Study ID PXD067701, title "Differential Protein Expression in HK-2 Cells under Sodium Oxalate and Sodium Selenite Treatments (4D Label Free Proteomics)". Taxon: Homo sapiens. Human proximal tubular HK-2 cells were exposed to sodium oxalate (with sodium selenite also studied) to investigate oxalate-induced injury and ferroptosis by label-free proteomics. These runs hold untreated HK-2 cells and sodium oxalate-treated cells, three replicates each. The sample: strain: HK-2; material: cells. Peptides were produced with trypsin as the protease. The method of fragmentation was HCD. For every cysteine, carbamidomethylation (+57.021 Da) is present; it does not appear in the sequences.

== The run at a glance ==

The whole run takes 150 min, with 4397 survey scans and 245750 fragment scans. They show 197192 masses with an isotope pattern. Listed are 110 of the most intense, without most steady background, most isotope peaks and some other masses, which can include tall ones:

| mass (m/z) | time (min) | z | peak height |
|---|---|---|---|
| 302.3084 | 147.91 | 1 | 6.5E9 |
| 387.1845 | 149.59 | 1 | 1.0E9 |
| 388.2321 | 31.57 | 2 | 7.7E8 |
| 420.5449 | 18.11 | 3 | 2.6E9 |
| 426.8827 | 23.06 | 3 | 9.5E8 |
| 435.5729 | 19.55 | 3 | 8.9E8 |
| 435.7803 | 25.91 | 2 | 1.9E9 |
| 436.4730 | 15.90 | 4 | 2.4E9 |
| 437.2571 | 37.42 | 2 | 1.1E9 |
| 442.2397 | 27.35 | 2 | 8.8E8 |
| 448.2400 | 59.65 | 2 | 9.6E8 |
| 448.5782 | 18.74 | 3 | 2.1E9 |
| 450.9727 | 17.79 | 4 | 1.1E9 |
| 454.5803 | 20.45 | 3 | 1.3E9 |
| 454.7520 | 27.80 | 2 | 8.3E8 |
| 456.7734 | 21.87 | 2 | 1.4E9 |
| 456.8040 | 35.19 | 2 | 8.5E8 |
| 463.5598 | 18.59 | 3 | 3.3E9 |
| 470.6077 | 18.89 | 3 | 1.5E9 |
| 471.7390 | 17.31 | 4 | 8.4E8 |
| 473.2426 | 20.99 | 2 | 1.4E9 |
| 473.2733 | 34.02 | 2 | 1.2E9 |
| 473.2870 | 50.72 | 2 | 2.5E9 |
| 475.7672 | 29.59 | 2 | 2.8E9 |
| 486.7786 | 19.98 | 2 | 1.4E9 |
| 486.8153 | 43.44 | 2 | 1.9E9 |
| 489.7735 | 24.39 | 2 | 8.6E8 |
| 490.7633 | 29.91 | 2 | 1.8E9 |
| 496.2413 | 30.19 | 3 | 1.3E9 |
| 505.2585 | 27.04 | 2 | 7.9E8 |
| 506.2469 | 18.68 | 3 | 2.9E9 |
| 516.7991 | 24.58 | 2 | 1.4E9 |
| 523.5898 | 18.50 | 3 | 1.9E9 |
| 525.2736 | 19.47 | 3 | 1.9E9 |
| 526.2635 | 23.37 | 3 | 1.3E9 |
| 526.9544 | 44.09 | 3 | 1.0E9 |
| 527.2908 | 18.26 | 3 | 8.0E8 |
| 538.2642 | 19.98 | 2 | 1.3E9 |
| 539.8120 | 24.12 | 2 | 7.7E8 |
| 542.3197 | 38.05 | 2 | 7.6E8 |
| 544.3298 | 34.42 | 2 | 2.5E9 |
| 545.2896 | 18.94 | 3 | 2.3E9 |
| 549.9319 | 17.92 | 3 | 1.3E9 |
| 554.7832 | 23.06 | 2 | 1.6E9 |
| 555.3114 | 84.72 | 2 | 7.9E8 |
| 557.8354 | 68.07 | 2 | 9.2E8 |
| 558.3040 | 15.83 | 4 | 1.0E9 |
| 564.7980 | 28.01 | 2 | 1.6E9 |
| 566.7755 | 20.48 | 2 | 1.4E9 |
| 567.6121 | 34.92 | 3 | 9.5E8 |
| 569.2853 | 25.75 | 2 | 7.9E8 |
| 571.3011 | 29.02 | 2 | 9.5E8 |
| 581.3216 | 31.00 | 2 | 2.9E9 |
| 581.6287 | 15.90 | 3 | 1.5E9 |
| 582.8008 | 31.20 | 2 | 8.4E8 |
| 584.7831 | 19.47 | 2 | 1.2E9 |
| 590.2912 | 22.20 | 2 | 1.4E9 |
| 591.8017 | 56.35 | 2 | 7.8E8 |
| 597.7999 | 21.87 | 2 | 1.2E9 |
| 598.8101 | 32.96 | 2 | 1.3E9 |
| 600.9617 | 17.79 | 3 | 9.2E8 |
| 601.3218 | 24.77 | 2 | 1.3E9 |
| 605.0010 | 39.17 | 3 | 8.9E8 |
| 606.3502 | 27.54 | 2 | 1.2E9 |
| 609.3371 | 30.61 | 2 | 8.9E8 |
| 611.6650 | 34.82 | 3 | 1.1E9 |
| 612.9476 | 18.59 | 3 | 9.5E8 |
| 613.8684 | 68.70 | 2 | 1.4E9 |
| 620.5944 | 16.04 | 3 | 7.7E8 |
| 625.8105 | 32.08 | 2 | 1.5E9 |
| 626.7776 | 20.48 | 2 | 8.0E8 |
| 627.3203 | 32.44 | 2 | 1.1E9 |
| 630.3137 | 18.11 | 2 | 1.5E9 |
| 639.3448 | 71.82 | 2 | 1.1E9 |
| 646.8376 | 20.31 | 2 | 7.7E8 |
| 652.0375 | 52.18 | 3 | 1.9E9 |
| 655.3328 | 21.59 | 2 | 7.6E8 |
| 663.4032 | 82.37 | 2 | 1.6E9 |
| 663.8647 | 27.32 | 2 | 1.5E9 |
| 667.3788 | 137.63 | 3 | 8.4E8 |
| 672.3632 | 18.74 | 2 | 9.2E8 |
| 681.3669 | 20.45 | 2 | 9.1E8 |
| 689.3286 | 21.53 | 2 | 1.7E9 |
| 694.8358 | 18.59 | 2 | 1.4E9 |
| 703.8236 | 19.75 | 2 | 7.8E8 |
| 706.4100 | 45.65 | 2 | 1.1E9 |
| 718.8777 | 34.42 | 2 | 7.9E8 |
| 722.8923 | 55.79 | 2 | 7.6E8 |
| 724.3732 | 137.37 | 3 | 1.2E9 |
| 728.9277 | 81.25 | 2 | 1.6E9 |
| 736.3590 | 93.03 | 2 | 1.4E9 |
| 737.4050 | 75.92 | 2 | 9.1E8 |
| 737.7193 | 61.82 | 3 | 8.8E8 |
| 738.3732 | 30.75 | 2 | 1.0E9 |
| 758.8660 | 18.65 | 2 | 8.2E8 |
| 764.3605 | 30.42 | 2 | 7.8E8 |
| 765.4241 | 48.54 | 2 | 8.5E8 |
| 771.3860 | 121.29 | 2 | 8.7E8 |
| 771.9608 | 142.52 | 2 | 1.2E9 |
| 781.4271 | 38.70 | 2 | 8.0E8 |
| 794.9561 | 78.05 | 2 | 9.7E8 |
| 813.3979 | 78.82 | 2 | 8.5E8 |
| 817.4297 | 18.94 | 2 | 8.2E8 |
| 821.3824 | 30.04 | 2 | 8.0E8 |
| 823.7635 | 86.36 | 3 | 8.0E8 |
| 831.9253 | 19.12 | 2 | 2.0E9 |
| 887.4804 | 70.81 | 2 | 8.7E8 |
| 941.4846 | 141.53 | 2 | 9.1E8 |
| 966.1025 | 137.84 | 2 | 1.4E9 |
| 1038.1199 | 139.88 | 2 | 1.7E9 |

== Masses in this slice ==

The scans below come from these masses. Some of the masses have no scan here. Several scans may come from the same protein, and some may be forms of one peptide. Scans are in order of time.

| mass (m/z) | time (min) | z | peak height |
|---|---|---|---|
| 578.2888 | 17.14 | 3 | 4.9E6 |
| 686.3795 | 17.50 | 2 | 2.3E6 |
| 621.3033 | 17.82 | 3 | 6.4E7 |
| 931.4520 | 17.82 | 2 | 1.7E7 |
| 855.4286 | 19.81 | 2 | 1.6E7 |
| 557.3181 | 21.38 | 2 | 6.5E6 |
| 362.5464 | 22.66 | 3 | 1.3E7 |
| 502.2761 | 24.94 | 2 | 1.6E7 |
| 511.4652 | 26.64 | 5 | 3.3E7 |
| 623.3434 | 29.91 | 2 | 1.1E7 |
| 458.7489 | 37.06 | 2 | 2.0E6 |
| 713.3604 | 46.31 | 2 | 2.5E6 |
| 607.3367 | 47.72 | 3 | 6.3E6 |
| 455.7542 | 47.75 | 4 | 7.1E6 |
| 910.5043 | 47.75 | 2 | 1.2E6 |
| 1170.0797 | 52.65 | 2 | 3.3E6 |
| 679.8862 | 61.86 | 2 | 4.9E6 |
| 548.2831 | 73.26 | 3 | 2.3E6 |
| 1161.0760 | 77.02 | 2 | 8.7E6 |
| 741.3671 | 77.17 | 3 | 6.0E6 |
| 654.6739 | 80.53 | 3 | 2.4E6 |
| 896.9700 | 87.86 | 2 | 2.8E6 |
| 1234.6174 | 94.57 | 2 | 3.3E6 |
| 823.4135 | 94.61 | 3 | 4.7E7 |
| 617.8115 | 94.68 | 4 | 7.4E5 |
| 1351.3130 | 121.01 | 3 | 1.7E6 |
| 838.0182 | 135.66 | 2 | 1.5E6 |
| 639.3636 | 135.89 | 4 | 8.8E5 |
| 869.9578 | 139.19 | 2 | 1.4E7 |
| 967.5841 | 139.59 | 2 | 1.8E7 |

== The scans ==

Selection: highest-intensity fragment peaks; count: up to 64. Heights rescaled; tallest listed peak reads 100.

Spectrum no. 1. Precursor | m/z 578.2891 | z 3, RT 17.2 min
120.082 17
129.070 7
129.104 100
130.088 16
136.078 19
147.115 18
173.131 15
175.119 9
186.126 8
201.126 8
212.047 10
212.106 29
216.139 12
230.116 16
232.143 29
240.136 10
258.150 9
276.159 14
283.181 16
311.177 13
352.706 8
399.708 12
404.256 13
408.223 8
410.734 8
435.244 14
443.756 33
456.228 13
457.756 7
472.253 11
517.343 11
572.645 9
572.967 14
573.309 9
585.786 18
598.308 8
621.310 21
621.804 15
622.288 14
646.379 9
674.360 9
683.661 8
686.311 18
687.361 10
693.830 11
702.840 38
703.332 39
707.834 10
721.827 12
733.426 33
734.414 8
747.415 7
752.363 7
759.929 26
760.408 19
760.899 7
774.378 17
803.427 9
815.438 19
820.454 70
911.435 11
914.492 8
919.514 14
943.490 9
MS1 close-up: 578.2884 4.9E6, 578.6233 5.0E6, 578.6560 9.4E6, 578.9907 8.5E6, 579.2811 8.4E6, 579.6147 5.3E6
Identified fragments: 175.119 y1, 232.143 y2, 703.332 y6, 774.378 y7, 911.435 y8, 456.228 y8++, 585.786 y11++, 702.840 y13++, 752.363 y14++, 230.116 b3, 693.830 b14++, 686.311 y6-NH3, 212.106 b3-H2O, 311.177 b4-H2O, 136.078 imm Y
Proposed peptide: GATVYATGTHAQVEDGR - 99%

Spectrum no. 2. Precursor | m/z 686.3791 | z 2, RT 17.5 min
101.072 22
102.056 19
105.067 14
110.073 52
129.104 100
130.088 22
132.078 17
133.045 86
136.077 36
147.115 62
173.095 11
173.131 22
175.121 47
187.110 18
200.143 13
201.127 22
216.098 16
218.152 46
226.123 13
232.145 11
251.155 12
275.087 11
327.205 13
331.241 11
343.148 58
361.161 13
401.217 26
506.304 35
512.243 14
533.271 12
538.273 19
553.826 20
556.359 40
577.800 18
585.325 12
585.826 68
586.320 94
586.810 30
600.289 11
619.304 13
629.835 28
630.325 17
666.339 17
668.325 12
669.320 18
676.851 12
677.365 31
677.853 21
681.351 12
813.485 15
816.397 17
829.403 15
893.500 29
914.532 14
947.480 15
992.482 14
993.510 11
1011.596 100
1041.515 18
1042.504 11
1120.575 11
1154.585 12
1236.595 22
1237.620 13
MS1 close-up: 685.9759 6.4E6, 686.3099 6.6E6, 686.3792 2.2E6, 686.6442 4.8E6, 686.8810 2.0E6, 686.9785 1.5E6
Identified fragments: 147.115 y1, 218.152 y2, 331.241 y3, 556.359 y5, 813.485 y7, 914.532 y8, 1011.596 y9, 506.304 y9++, 586.320 y10++, 629.835 y11++, 201.127 b2, 361.161 b3, 816.397 b7, 1041.515 b9, 1154.585 b10, 577.800 b10++, 129.104 y1-H2O, 130.088 y1-NH3, 200.143 y2-H2O, 343.148 b3-H2O, 512.243 b9-H2O++, 173.131 a2, 677.365 p-H2O++, 677.853 p-NH3++, 327.205 internal PTK, 101.072 imm Q, 102.056 imm E, 133.045 imm C(cam)
Proposed peptide: LSCPTKEPQIAK - 99%

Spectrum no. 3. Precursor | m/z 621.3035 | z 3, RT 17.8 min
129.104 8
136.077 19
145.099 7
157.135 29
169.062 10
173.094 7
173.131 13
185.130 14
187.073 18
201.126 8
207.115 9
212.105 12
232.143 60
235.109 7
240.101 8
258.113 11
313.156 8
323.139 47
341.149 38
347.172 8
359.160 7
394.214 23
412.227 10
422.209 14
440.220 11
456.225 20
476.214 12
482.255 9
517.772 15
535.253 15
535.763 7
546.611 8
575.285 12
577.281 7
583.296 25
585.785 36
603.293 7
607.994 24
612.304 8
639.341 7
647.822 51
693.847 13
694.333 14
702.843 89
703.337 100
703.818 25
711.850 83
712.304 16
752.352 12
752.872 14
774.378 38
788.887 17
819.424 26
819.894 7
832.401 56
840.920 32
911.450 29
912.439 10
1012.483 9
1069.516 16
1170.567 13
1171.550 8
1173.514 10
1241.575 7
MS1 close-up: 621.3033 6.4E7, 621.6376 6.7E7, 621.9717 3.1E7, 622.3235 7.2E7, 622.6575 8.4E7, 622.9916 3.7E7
Against scan 1, the neutral mass is about 129.04 Da heavier. Shared peaks include scan 1's y2, y6, y7, y8, y8++, y11++, y13++ and y14++. Shifted by that mass: that scan's b3 to 359.160 (b4 here).
Identified fragments: 232.143 y2, 347.172 y3, 476.214 y4, 575.285 y5, 703.337 y6, 774.378 y7, 911.450 y8, 456.225 y8++, 1012.483 y9, 1069.516 y10, 535.253 y10++, 1170.567 y11, 585.785 y11++, 1241.575 y12, 702.843 y13++, 752.352 y14++, 187.073 b2, 258.113 b3, 359.160 b4, 693.847 b14++, 577.281 y11-NH3++, 612.304 y12-H2O++, 694.333 y13-NH3++, 169.062 b2-H2O, 240.101 b3-H2O, 341.149 b4-H2O, 440.220 b5-H2O, 603.293 b6-H2O, 832.401 b9-H2O, 535.763 b11-H2O++, 145.099 internal AT-CO, 173.094 internal AT, 173.131 internal TV-CO, 201.126 internal TV, 207.115 internal YA-CO, 235.109 internal YA, 136.077 imm Y
Proposed peptide: EGATVYATGTHAQVEDGR - 99%

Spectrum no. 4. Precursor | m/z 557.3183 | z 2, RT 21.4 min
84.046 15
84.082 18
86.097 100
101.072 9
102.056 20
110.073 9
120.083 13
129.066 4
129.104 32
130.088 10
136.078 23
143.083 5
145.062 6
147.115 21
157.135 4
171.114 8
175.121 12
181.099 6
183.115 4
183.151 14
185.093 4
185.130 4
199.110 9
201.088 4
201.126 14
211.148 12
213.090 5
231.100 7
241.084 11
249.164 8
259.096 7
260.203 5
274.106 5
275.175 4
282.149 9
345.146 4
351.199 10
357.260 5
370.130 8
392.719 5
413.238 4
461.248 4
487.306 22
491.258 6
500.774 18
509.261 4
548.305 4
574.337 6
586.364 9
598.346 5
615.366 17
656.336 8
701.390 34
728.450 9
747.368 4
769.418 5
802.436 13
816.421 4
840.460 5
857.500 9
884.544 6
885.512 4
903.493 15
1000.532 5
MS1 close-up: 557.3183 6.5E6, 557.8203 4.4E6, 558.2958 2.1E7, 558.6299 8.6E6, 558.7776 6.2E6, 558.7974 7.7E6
Identified fragments: 147.115 y1, 275.175 y2, 491.258 y4, 701.390 y6, 351.199 y6++, 802.436 y7, 903.493 y8, 1000.532 y9, 500.774 y9++, 211.148 b2, 413.238 b4, 129.104 y1-H2O, 130.088 y1-NH3, 392.719 y7-H2O++, 183.151 a2, 548.305 p-H2O++, 345.146 internal SEQ, 84.046 imm E-H2O, 84.082 imm K-NH3, 86.097 imm L/I, 101.072 imm Q, 102.056 imm E
Proposed peptide: LPTTPISEQK - 99%

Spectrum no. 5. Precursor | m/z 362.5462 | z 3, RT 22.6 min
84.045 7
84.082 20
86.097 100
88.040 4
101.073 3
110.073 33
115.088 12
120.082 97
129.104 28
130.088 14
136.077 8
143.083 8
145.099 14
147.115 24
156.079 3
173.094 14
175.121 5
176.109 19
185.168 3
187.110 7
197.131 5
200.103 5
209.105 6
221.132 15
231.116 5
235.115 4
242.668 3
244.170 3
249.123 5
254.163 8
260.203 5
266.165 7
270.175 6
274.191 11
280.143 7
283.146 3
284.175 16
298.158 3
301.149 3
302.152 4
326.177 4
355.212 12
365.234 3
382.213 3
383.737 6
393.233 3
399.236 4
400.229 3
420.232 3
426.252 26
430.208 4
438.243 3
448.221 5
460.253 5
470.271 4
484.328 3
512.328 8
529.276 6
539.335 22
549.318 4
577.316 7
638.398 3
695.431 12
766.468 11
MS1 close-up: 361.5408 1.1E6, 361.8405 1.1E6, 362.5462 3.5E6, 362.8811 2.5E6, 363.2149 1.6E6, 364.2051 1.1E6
Identified fragments: 147.115 y1, 284.175 y2, 355.212 y3, 426.252 y4, 539.335 y5, 270.175 y5++, 638.398 y6, 695.431 y7, 766.468 y8, 383.737 y8++, 249.123 b2, 448.221 b5, 129.104 y1-H2O, 130.088 y1-NH3, 266.165 y2-H2O, 231.116 b2-H2O, 302.152 b3-H2O, 430.208 b5-H2O, 529.276 b6-H2O, 221.132 a2, 420.232 a5, 115.088 internal AA-CO, 143.083 internal AA, 145.099 internal TA-CO, 173.094 internal TA, 200.103 internal AAG, 209.105 internal AH, 280.143 internal AAH, 84.082 imm K-NH3, 86.097 imm L/I, 110.073 imm H, 120.082 imm F
Proposed peptide: FTAAGVLAAHK - 99%

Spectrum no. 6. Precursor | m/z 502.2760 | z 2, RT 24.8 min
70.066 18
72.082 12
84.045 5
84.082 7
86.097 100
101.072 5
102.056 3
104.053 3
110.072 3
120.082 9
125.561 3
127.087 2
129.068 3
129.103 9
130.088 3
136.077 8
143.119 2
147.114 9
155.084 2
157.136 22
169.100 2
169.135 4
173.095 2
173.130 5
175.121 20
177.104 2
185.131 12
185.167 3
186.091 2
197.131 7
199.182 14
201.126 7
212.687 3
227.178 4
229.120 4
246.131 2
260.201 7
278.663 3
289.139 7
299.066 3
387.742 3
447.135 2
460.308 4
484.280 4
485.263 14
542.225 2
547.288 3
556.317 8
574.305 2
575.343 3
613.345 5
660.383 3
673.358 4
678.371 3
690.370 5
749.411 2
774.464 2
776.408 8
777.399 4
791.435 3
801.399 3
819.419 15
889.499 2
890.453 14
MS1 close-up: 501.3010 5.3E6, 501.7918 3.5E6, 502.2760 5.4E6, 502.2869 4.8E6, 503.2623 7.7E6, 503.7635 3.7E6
Identified fragments: 147.114 y1, 260.201 y2, 460.308 y4, 575.343 y5, 690.370 y6, 819.419 y7, 890.453 y8, 185.131 b2, 129.103 y1-H2O, 130.088 y1-NH3, 673.358 y6-NH3, 801.399 y7-H2O, 157.136 a2, 173.130 internal SI-CO, 199.182 internal IL-CO, 201.126 internal SI, 227.178 internal IL, 84.045 imm E-H2O, 84.082 imm K-NH3, 86.097 imm L/I, 102.056 imm E
Proposed peptide: LAEDDSILK - 99%

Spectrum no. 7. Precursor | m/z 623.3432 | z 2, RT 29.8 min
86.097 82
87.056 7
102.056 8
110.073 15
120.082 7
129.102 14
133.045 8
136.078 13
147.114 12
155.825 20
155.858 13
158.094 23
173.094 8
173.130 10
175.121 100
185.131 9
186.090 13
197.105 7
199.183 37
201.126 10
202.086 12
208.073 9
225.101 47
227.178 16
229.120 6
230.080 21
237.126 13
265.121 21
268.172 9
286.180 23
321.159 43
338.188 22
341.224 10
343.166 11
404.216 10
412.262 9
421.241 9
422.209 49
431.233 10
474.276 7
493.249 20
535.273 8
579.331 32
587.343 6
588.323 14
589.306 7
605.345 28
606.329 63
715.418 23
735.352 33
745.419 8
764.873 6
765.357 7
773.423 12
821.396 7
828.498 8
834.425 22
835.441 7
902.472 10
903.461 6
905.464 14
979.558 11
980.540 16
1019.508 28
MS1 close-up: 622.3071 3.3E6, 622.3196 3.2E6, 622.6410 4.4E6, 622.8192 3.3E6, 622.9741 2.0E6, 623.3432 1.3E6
Identified fragments: 175.121 y1, 535.273 y4, 735.352 y6, 834.425 y7, 905.464 y8, 1019.508 y9, 227.178 b2, 341.224 b3, 412.262 b4, 158.094 y1-NH3, 199.183 a2, 86.097 imm L/I, 87.056 imm N, 102.056 imm E, 133.045 imm C(cam)
Proposed peptide: LINAVEASCIR - 99%

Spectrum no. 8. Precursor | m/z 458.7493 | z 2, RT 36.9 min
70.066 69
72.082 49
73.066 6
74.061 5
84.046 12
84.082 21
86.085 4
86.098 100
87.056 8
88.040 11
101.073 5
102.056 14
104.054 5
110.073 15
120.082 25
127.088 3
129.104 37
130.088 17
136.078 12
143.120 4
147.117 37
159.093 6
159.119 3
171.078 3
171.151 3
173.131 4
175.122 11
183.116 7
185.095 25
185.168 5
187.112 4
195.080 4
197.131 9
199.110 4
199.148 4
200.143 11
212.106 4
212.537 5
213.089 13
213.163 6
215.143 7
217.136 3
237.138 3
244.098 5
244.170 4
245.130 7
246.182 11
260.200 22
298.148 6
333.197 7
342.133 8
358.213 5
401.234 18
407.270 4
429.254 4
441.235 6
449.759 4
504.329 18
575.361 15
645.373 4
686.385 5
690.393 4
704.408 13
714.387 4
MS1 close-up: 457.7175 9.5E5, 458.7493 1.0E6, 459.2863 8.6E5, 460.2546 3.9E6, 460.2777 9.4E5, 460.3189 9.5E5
Identified fragments: 147.117 y1, 260.200 y2, 407.270 y3, 504.329 y4, 575.361 y5, 704.408 y6, 401.234 y7++, 213.089 b2, 342.133 b3, 129.104 y1-H2O, 130.088 y1-NH3, 195.080 b2-H2O, 88.040 a1, 185.095 a2, 217.136 internal PF-CO, 245.130 internal PF, 429.254 internal APFL, 70.066 imm P, 84.046 imm E-H2O, 84.082 imm K-NH3, 86.098 imm L/I, 102.056 imm E, 120.082 imm F
Proposed peptide: DPEAPFLK - 98%

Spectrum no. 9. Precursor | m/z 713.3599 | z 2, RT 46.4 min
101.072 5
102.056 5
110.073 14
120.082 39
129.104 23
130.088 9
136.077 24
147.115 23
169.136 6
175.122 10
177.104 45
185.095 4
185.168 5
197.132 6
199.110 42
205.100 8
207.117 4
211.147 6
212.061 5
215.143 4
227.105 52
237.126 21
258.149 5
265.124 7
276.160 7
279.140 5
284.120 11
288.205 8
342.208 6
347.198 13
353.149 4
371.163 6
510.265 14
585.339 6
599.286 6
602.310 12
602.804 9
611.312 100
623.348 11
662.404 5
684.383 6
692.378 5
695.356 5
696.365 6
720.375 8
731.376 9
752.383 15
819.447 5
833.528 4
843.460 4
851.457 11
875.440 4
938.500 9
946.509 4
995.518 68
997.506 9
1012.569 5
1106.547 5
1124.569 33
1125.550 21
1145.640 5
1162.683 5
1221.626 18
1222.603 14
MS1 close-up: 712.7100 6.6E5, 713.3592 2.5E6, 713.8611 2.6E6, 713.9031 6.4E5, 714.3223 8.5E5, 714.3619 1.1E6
Identified fragments: 147.115 y1, 276.160 y2, 347.198 y3, 510.265 y4, 623.348 y5, 752.383 y6, 851.457 y7, 938.500 y8, 995.518 y9, 1124.569 y10, 1221.626 y11, 611.312 y11++, 205.100 b2, 129.104 y1-H2O, 130.088 y1-NH3, 258.149 y2-H2O, 1106.547 y10-H2O, 602.310 y11-H2O++, 602.804 y11-NH3++, 177.104 a2, 199.110 internal PE-CO, 227.105 internal PE, 342.208 internal VEL, 371.163 internal PEGS, 102.056 imm E, 120.082 imm F, 136.077 imm Y
Proposed peptide: GFPEGSVELYAEK - 99%

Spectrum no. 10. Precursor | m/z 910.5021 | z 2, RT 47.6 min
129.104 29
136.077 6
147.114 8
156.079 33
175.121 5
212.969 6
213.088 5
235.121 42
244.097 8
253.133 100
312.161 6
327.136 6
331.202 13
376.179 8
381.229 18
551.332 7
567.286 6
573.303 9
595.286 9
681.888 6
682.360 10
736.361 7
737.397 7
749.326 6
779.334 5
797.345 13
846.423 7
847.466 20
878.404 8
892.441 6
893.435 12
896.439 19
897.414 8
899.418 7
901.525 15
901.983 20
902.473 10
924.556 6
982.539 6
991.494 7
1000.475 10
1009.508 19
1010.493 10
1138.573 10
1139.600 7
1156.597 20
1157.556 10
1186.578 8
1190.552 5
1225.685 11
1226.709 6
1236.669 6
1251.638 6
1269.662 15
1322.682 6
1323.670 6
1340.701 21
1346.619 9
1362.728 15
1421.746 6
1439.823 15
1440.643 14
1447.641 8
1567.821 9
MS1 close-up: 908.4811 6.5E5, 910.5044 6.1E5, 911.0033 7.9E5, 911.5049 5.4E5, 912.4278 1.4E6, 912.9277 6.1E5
Identified fragments: 156.079 y1, 253.133 y2, 381.229 y3, 551.332 y5, 924.556 y8, 1225.685 y11, 1362.728 y12, 681.888 y12++, 595.286 b5, 797.345 b7, 1009.508 b9, 1269.662 b11, 1340.701 b12, 1567.821 b14, 235.121 y2-H2O, 737.397 y13-NH3++, 213.088 b2-H2O, 312.161 b3-H2O, 779.334 b7-H2O, 878.404 b8-H2O, 991.494 b9-H2O, 1138.573 b10-H2O, 1251.638 b11-H2O, 1322.682 b12-H2O, 1323.670 b12-NH3, 1421.746 b13-H2O, 901.983 p-NH3++
Proposed peptide: ETVQHSDVLFLAVKPH - 99%

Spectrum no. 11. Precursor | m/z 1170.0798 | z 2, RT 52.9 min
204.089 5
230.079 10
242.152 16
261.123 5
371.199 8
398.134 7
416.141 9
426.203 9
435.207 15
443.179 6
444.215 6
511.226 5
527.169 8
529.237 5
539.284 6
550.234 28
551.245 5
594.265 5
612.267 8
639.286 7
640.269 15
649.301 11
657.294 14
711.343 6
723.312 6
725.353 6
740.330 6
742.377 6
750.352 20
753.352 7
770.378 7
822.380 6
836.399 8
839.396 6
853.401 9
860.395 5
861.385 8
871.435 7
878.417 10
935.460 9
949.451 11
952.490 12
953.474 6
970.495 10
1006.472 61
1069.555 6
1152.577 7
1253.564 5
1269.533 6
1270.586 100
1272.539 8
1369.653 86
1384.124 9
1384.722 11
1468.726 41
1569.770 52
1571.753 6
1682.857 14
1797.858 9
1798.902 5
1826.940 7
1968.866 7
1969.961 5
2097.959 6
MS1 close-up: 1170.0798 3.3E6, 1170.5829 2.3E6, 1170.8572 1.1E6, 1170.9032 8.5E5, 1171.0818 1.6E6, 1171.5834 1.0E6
Identified fragments: 657.294 y5, 1468.726 y12, 2097.959 y18, 242.152 b2, 444.215 b4, 742.377 b7, 871.435 b8, 1682.857 b15, 1797.858 b16, 639.286 y5-H2O, 640.269 y5-NH3, 426.203 b4-H2O, 725.353 b7-NH3, 853.401 b8-H2O
Proposed peptide: QLSDGIQELQQSLNQDFHQ[-17.0265]K - 25%

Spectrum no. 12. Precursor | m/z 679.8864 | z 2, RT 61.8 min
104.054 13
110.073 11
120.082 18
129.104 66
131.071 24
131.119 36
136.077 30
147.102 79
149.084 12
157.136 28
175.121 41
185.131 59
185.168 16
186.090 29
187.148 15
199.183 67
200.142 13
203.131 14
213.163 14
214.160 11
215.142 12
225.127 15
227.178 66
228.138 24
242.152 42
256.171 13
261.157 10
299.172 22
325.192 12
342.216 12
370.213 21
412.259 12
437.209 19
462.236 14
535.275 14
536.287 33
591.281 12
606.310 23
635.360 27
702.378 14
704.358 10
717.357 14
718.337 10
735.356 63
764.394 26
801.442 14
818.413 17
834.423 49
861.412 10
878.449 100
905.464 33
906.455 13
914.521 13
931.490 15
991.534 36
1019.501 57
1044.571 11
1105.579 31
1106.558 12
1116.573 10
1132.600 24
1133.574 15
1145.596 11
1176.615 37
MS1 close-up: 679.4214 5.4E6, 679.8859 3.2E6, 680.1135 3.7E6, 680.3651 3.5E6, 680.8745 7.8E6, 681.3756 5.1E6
Relative to scan 7, this peptide measures about 113.09 Da heavier. Recurring here: that scan's b2, y1, y4, y6, y7, y8 and y9.
Identified fragments: 175.121 y1, 535.275 y4, 606.310 y5, 735.356 y6, 834.423 y7, 905.464 y8, 1019.501 y9, 1132.600 y10, 227.178 b2, 199.183 a2, 412.259 internal LINA
Proposed peptide: LLINAVEASCIR - 99%

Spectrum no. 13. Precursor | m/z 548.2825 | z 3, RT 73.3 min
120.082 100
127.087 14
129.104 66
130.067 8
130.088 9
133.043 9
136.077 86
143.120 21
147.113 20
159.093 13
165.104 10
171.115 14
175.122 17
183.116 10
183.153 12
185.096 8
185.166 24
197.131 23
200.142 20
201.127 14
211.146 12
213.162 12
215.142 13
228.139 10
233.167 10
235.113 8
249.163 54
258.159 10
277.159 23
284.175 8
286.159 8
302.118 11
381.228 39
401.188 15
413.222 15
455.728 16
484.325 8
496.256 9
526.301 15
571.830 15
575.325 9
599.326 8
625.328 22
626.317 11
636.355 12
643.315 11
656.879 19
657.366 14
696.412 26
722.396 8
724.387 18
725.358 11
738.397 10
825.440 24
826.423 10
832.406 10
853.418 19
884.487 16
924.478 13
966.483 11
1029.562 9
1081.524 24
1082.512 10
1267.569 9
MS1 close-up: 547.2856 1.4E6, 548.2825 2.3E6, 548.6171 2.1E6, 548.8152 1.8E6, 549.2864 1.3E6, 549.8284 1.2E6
Identified fragments: 147.113 y1, 284.175 y2, 381.228 y3, 496.256 y4, 853.418 y7, 966.483 y8, 1081.524 y9, 277.159 b2, 129.104 y1-H2O, 130.088 y1-NH3, 249.163 a2, 401.188 internal VWD, 136.077 imm Y, 159.093 imm W
Proposed peptide: LYVWDLEVEDPHK - 99%

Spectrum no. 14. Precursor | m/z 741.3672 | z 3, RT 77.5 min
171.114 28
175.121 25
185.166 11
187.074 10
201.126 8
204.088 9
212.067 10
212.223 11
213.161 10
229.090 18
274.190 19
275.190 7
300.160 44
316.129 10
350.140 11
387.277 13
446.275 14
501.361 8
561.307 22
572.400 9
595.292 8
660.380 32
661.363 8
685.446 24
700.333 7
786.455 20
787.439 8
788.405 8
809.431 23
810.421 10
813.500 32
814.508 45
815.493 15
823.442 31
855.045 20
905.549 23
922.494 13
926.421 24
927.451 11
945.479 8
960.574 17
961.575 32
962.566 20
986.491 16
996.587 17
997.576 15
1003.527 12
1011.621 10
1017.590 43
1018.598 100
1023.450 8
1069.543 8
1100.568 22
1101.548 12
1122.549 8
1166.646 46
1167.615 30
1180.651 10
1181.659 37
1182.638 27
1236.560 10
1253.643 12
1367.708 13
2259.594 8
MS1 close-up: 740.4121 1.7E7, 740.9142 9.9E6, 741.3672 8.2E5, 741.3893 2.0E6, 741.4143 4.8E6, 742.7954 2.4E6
Identified fragments: 175.121 y1, 274.190 y2, 446.275 y4, 561.307 y5, 660.380 y6, 823.442 y7, 986.491 y8, 1100.568 y9, 926.421 b9, 1023.450 b10, 1122.549 b11, 1236.560 b12, 700.333 b13++
Proposed peptide: DGLMIHSGDPVNYYVDTAVR - 90%

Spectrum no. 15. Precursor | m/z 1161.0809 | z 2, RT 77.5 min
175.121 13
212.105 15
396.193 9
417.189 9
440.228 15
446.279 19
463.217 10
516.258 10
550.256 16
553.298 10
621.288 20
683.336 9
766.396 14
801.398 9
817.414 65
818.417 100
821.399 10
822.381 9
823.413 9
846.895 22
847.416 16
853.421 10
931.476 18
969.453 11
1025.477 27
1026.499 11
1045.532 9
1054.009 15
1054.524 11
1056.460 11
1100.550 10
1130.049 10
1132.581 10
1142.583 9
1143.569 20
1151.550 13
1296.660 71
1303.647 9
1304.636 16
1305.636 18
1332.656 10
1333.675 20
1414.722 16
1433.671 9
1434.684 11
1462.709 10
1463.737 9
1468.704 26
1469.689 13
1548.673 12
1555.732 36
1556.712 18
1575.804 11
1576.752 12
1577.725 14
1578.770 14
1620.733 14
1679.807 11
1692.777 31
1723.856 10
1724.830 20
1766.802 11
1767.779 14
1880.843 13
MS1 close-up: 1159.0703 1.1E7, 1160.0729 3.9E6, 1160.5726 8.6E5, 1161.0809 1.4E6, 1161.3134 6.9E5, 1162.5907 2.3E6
Relative to scan 14, the neutral mass is about 99.07 Da heavier. The peaks in common include that scan's y1, y4 and y9. Moved by the same mass: that scan's b9 to 1025.477 (b10 here).
Identified fragments: 175.121 y1, 446.279 y4, 1100.550 y9, 1296.660 y11, 1468.704 y13, 1555.732 y14, 1692.777 y15, 846.895 y15++, 1054.009 y19++, 516.258 b5, 766.396 b7, 853.421 b8, 1025.477 b10, 969.453 y8-NH3, 822.381 b15-H2O++
Proposed peptide: VDGLMIHSGDPVNYYVDTAVR - 90%

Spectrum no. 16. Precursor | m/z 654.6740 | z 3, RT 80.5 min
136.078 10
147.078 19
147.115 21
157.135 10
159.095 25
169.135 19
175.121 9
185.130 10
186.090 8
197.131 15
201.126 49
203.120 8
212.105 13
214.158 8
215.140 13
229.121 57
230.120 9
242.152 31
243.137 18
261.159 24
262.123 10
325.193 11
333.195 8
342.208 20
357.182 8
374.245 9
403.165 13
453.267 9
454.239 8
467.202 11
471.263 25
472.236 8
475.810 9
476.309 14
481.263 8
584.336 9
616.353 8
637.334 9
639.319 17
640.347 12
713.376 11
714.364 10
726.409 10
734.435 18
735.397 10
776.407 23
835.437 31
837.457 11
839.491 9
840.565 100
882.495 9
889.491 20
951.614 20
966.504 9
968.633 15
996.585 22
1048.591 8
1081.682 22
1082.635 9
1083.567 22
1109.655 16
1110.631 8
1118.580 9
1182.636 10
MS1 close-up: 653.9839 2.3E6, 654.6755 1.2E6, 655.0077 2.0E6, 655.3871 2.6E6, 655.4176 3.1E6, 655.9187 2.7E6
Identified fragments: 147.115 y1, 261.159 y2, 374.245 y3, 776.407 y6, 889.491 y7, 242.152 b2, 214.158 a2
Proposed peptide: QLSAQGQMTQLCELINK - 90%

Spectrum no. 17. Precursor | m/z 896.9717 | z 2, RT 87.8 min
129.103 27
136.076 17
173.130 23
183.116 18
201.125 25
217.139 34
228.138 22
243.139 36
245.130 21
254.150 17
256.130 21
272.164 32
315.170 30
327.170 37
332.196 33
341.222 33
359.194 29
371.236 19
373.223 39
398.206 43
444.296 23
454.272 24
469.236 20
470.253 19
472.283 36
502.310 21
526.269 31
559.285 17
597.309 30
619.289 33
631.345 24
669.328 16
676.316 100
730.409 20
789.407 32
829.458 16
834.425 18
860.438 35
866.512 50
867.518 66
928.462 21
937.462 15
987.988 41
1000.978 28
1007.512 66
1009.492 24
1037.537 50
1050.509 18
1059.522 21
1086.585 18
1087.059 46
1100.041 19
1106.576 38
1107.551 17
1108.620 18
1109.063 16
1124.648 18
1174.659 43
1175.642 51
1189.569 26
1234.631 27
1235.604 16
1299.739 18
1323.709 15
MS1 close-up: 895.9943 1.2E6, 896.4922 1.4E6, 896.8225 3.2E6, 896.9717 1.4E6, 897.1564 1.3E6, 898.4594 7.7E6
Identified fragments: 619.289 y5, 676.316 y6, 789.407 y7, 860.438 y8, 1007.512 y9, 1106.576 y10, 1234.631 y11, 245.130 b2, 559.285 b5, 1174.659 b11, 129.103 y1-H2O, 669.328 b6-H2O, 217.139 a2, 315.170 internal ISN, 341.222 internal LQV
Proposed peptide: MISNLQVFAIGPQCSK - 99%

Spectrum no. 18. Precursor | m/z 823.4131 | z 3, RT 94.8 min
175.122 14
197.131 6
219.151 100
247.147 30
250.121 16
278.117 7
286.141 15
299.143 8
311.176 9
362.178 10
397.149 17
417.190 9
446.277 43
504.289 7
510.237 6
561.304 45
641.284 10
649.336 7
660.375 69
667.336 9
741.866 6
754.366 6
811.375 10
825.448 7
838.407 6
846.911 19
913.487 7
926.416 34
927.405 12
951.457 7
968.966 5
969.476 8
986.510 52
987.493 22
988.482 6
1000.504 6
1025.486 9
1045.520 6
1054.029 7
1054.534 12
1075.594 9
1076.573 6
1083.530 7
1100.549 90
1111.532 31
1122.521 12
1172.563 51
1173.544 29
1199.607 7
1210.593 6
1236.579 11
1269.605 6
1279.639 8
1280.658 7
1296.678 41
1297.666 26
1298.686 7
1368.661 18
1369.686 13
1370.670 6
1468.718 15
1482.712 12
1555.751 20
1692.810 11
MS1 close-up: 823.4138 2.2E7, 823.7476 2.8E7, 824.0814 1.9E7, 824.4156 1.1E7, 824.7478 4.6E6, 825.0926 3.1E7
Compared with scan 15, the neutral mass is about 147.07 Da heavier. Recurring here: scan 15's y4, y9, y11, y13, y14, y15, y15++ and y19++. Shifted by that mass: that scan's b7 to 913.487 (b8 here), b8 to 1000.504 (b9 here), b10 to 1172.563 (b11 here).
Identified fragments: 175.122 y1, 446.277 y4, 561.304 y5, 660.375 y6, 986.510 y8, 1100.549 y9, 1199.607 y10, 1296.678 y11, 1468.718 y13, 1555.751 y14, 1692.810 y15, 846.911 y15++, 968.966 y17++, 1054.029 y19++, 1111.532 y20++, 247.147 b2, 362.178 b3, 913.487 b8, 1000.504 b9, 1172.563 b11, 1269.605 b12, 1368.661 b13, 1482.712 b14, 741.866 b14++, 969.476 y8-NH3, 1083.530 y9-NH3, 1279.639 y11-NH3, 838.407 y15-NH3++, 1045.520 y19-NH3++, 219.151 a2, 197.131 internal PV, 250.121 internal NY-CO, 278.117 internal NY, 286.141 internal DGL, 311.176 internal PVN, 397.149 internal HSGD, 1054.534 y19++ 13C
Proposed peptide: FVDGLMIHSGDPVNYYVDTAVR - 99%

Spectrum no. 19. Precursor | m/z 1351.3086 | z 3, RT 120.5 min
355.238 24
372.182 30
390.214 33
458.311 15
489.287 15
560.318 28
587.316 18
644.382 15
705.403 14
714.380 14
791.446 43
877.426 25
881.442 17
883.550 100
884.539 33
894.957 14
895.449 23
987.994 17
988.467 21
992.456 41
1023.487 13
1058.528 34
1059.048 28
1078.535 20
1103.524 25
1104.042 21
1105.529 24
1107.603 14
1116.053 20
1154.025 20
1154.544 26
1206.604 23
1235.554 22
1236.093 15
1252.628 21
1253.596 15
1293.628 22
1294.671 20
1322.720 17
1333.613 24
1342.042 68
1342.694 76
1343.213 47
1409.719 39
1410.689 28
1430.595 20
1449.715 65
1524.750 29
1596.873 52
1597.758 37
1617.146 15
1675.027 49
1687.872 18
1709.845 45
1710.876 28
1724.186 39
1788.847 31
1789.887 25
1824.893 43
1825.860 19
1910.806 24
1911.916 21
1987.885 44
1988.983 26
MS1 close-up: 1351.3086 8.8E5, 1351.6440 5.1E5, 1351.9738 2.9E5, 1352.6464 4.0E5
Identified fragments: 390.214 y4, 489.287 y5, 560.318 y6, 883.550 y9, 1322.720 y13, 1524.750 y15, 1687.872 y16, 894.957 y17++, 987.994 y18++, 1023.487 y19++, 1103.524 y20++, 1154.025 y21++, 1235.554 y22++, 355.238 b3, 587.316 b5-H2O, 988.467 b9-NH3, 1058.528 b10-H2O, 1987.885 b17-H2O
Proposed peptide: LLQSYVDADADENFYTCAWTYDSNTSHPLLAVAGSR at M+1 - 90%

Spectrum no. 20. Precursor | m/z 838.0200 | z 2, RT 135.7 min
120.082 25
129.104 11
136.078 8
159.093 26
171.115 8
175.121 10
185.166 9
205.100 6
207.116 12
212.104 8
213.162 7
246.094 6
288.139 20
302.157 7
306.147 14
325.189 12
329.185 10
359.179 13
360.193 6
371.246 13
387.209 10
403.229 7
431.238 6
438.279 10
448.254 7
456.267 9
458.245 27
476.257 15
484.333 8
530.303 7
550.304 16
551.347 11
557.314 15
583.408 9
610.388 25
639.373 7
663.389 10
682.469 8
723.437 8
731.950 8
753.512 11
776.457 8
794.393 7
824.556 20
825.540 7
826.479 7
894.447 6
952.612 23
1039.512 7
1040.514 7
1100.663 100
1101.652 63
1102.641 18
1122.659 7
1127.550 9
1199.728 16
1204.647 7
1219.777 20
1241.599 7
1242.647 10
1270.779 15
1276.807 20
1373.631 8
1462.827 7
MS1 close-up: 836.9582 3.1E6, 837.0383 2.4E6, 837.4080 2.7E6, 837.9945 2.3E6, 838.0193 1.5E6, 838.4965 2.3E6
Identified fragments: 175.121 y1, 371.246 y3, 484.333 y4, 583.408 y5, 682.469 y6, 753.512 y7, 824.556 y8, 952.612 y9, 1219.777 y12, 610.388 y12++, 1276.807 y13, 731.950 y14++, 213.162 b2, 456.267 b4, 723.437 b7, 185.166 a2, 159.093 imm W
Proposed peptide: LVWGPGLQAAVVLPVR - 99%

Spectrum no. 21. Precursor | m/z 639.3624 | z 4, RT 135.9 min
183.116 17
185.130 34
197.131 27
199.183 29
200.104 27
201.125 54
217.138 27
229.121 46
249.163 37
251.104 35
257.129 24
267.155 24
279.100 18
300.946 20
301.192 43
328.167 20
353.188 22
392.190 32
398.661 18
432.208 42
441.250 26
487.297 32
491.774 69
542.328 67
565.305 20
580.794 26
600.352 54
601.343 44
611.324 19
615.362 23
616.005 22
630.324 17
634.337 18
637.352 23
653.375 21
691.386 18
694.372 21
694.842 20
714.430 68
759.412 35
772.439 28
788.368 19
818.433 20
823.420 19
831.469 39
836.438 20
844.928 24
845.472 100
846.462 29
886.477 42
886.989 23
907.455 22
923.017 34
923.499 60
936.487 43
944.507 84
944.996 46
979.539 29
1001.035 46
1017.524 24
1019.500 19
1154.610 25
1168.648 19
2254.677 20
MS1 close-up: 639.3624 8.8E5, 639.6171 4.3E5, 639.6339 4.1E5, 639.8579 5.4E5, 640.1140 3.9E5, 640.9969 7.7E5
Identified fragments: 542.328 y5, 936.487 y8, 580.794 y10++, 1001.035 y18++, 441.250 b5, 1168.648 b12, 836.438 y14-NH3++
Proposed peptide: LGAQALLGAAK[+43.0058]MLLHSEQHPGQLK - 30%

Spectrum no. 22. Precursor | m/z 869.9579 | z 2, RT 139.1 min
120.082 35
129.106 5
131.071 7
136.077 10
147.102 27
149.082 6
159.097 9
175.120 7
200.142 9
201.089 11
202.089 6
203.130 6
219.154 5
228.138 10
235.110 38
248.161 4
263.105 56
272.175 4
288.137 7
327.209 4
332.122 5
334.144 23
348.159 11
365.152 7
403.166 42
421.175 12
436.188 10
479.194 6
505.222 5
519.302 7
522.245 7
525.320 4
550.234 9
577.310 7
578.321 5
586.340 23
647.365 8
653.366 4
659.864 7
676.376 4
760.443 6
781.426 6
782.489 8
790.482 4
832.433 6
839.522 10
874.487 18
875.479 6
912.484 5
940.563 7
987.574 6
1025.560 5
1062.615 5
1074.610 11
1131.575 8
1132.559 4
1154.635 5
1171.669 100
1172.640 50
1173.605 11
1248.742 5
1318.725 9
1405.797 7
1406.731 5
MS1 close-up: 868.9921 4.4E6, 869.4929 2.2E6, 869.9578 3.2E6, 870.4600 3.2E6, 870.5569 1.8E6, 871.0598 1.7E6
Identified fragments: 519.302 y4, 647.365 y5, 760.443 y6, 874.487 y7, 987.574 y8, 1074.610 y9, 1171.669 y10, 586.340 y10++, 1318.725 y11, 659.864 y11++, 263.105 b2, 334.144 b3, 421.175 b4, 1154.635 y10-NH3, 403.166 b4-H2O, 550.234 b5-H2O, 235.110 a2, 200.142 internal IN-CO, 228.138 internal IN, 653.366 internal PSINLQ, 120.082 imm F
Proposed peptide: DFASFPSINLQQMLK - 99%

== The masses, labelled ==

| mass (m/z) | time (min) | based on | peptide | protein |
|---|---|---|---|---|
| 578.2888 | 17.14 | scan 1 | GATVYATGTHAQVEDGR | PYCR1 |
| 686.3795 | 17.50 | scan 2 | LSCPTKEPQIAK | POGLUT3 |
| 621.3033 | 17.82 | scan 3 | EGATVYATGTHAQVEDGR | PYCR1 |
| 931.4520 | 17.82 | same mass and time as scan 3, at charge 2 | EGATVYATGTHAQVEDGR | PYCR1 |
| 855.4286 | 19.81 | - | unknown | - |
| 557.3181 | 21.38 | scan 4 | LPTTPISEQK | RPS3 |
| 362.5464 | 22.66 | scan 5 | FTAAGVLAAHK | PYCR1 |
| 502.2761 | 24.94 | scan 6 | LAEDDSILK | ATP5ME |
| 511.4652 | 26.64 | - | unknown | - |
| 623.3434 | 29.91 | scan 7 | LINAVEASCIR | PYCR1 (or a close relative) |
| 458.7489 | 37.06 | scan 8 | DPEAPFLK | CXCL5 (or a close relative) |
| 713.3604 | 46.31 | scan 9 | GFPEGSVELYAEK | RPS3 |
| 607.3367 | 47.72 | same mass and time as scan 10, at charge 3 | ETVQHSDVLFLAVKPH | PYCR1 |
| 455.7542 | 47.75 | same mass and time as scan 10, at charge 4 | ETVQHSDVLFLAVKPH | PYCR1 |
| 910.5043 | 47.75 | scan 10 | ETVQHSDVLFLAVKPH | PYCR1 |
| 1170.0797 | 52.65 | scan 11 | QLSDGIQELQQSLNQDFHQ[-17.0265]K (only a guess) | NUF2, if the peptide is right |
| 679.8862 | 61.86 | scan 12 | LLINAVEASCIR | PYCR1 (or a close relative) |
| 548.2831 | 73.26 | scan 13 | LYVWDLEVEDPHK | EED |
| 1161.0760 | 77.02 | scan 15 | VDGLMIHSGDPVNYYVDTAVR | RPS3 |
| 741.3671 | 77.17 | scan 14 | DGLMIHSGDPVNYYVDTAVR | RPS3 |
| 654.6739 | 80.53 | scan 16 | QLSAQGQMTQLCELINK | COPS3 |
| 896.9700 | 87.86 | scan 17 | MISNLQVFAIGPQCSK | CXCL5 |
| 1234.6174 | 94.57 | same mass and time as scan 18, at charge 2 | FVDGLMIHSGDPVNYYVDTAVR | RPS3 |
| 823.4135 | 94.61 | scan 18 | FVDGLMIHSGDPVNYYVDTAVR | RPS3 |
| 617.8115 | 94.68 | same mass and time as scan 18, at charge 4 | FVDGLMIHSGDPVNYYVDTAVR | RPS3 |
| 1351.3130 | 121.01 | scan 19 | LLQSYVDADADENFYTCAWTYDSNTSHPLLAVAGSR at M+1 | EED |
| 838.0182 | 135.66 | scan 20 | LVWGPGLQAAVVLPVR | POGLUT3 |
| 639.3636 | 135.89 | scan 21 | LGAQALLGAAK[+43.0058]MLLHSEQHPGQLK (only a guess) | PYCR1, if the peptide is right |
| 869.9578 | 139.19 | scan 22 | DFASFPSINLQQMLK | POGLUT3 |
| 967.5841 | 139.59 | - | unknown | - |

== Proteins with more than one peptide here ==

- Scans 1, 3, 5, 7, 10 and 12: 6 peptides of Pyrroline-5-carboxylate reductase 1, mitochondrial (PYCR1, P32322). These scans cover residues 19-29, 58-73, 130-147 and 253-264 of its 319 residues. 2 of the peptides could also come from a close relative. Scan 21 may belong here too.
- Scans 2, 20 and 22: 3 peptides of Protein O-glucosyltransferase 3 (POGLUT3, Q7Z4H8). These scans cover residues 33-48 and 154-180 of its 507 residues.
- Scans 4, 9, 14, 15 and 18: 5 peptides of Small ribosomal subunit protein uS3 (RPS3, P23396). These scans cover residues 78-90, 152-173 and 218-227 of its 243 residues.
- Scans 8 and 17: 2 peptides of C-X-C motif chemokine 5 (CXCL5, P42830). These scans cover residues 62-77 and 93-100 of its 114 residues. 1 of the peptides could also come from a close relative.
- Scans 13 and 19: 2 peptides of Polycomb protein EED (EED, O75530). These scans cover residues 134-169 and 386-398 of its 441 residues.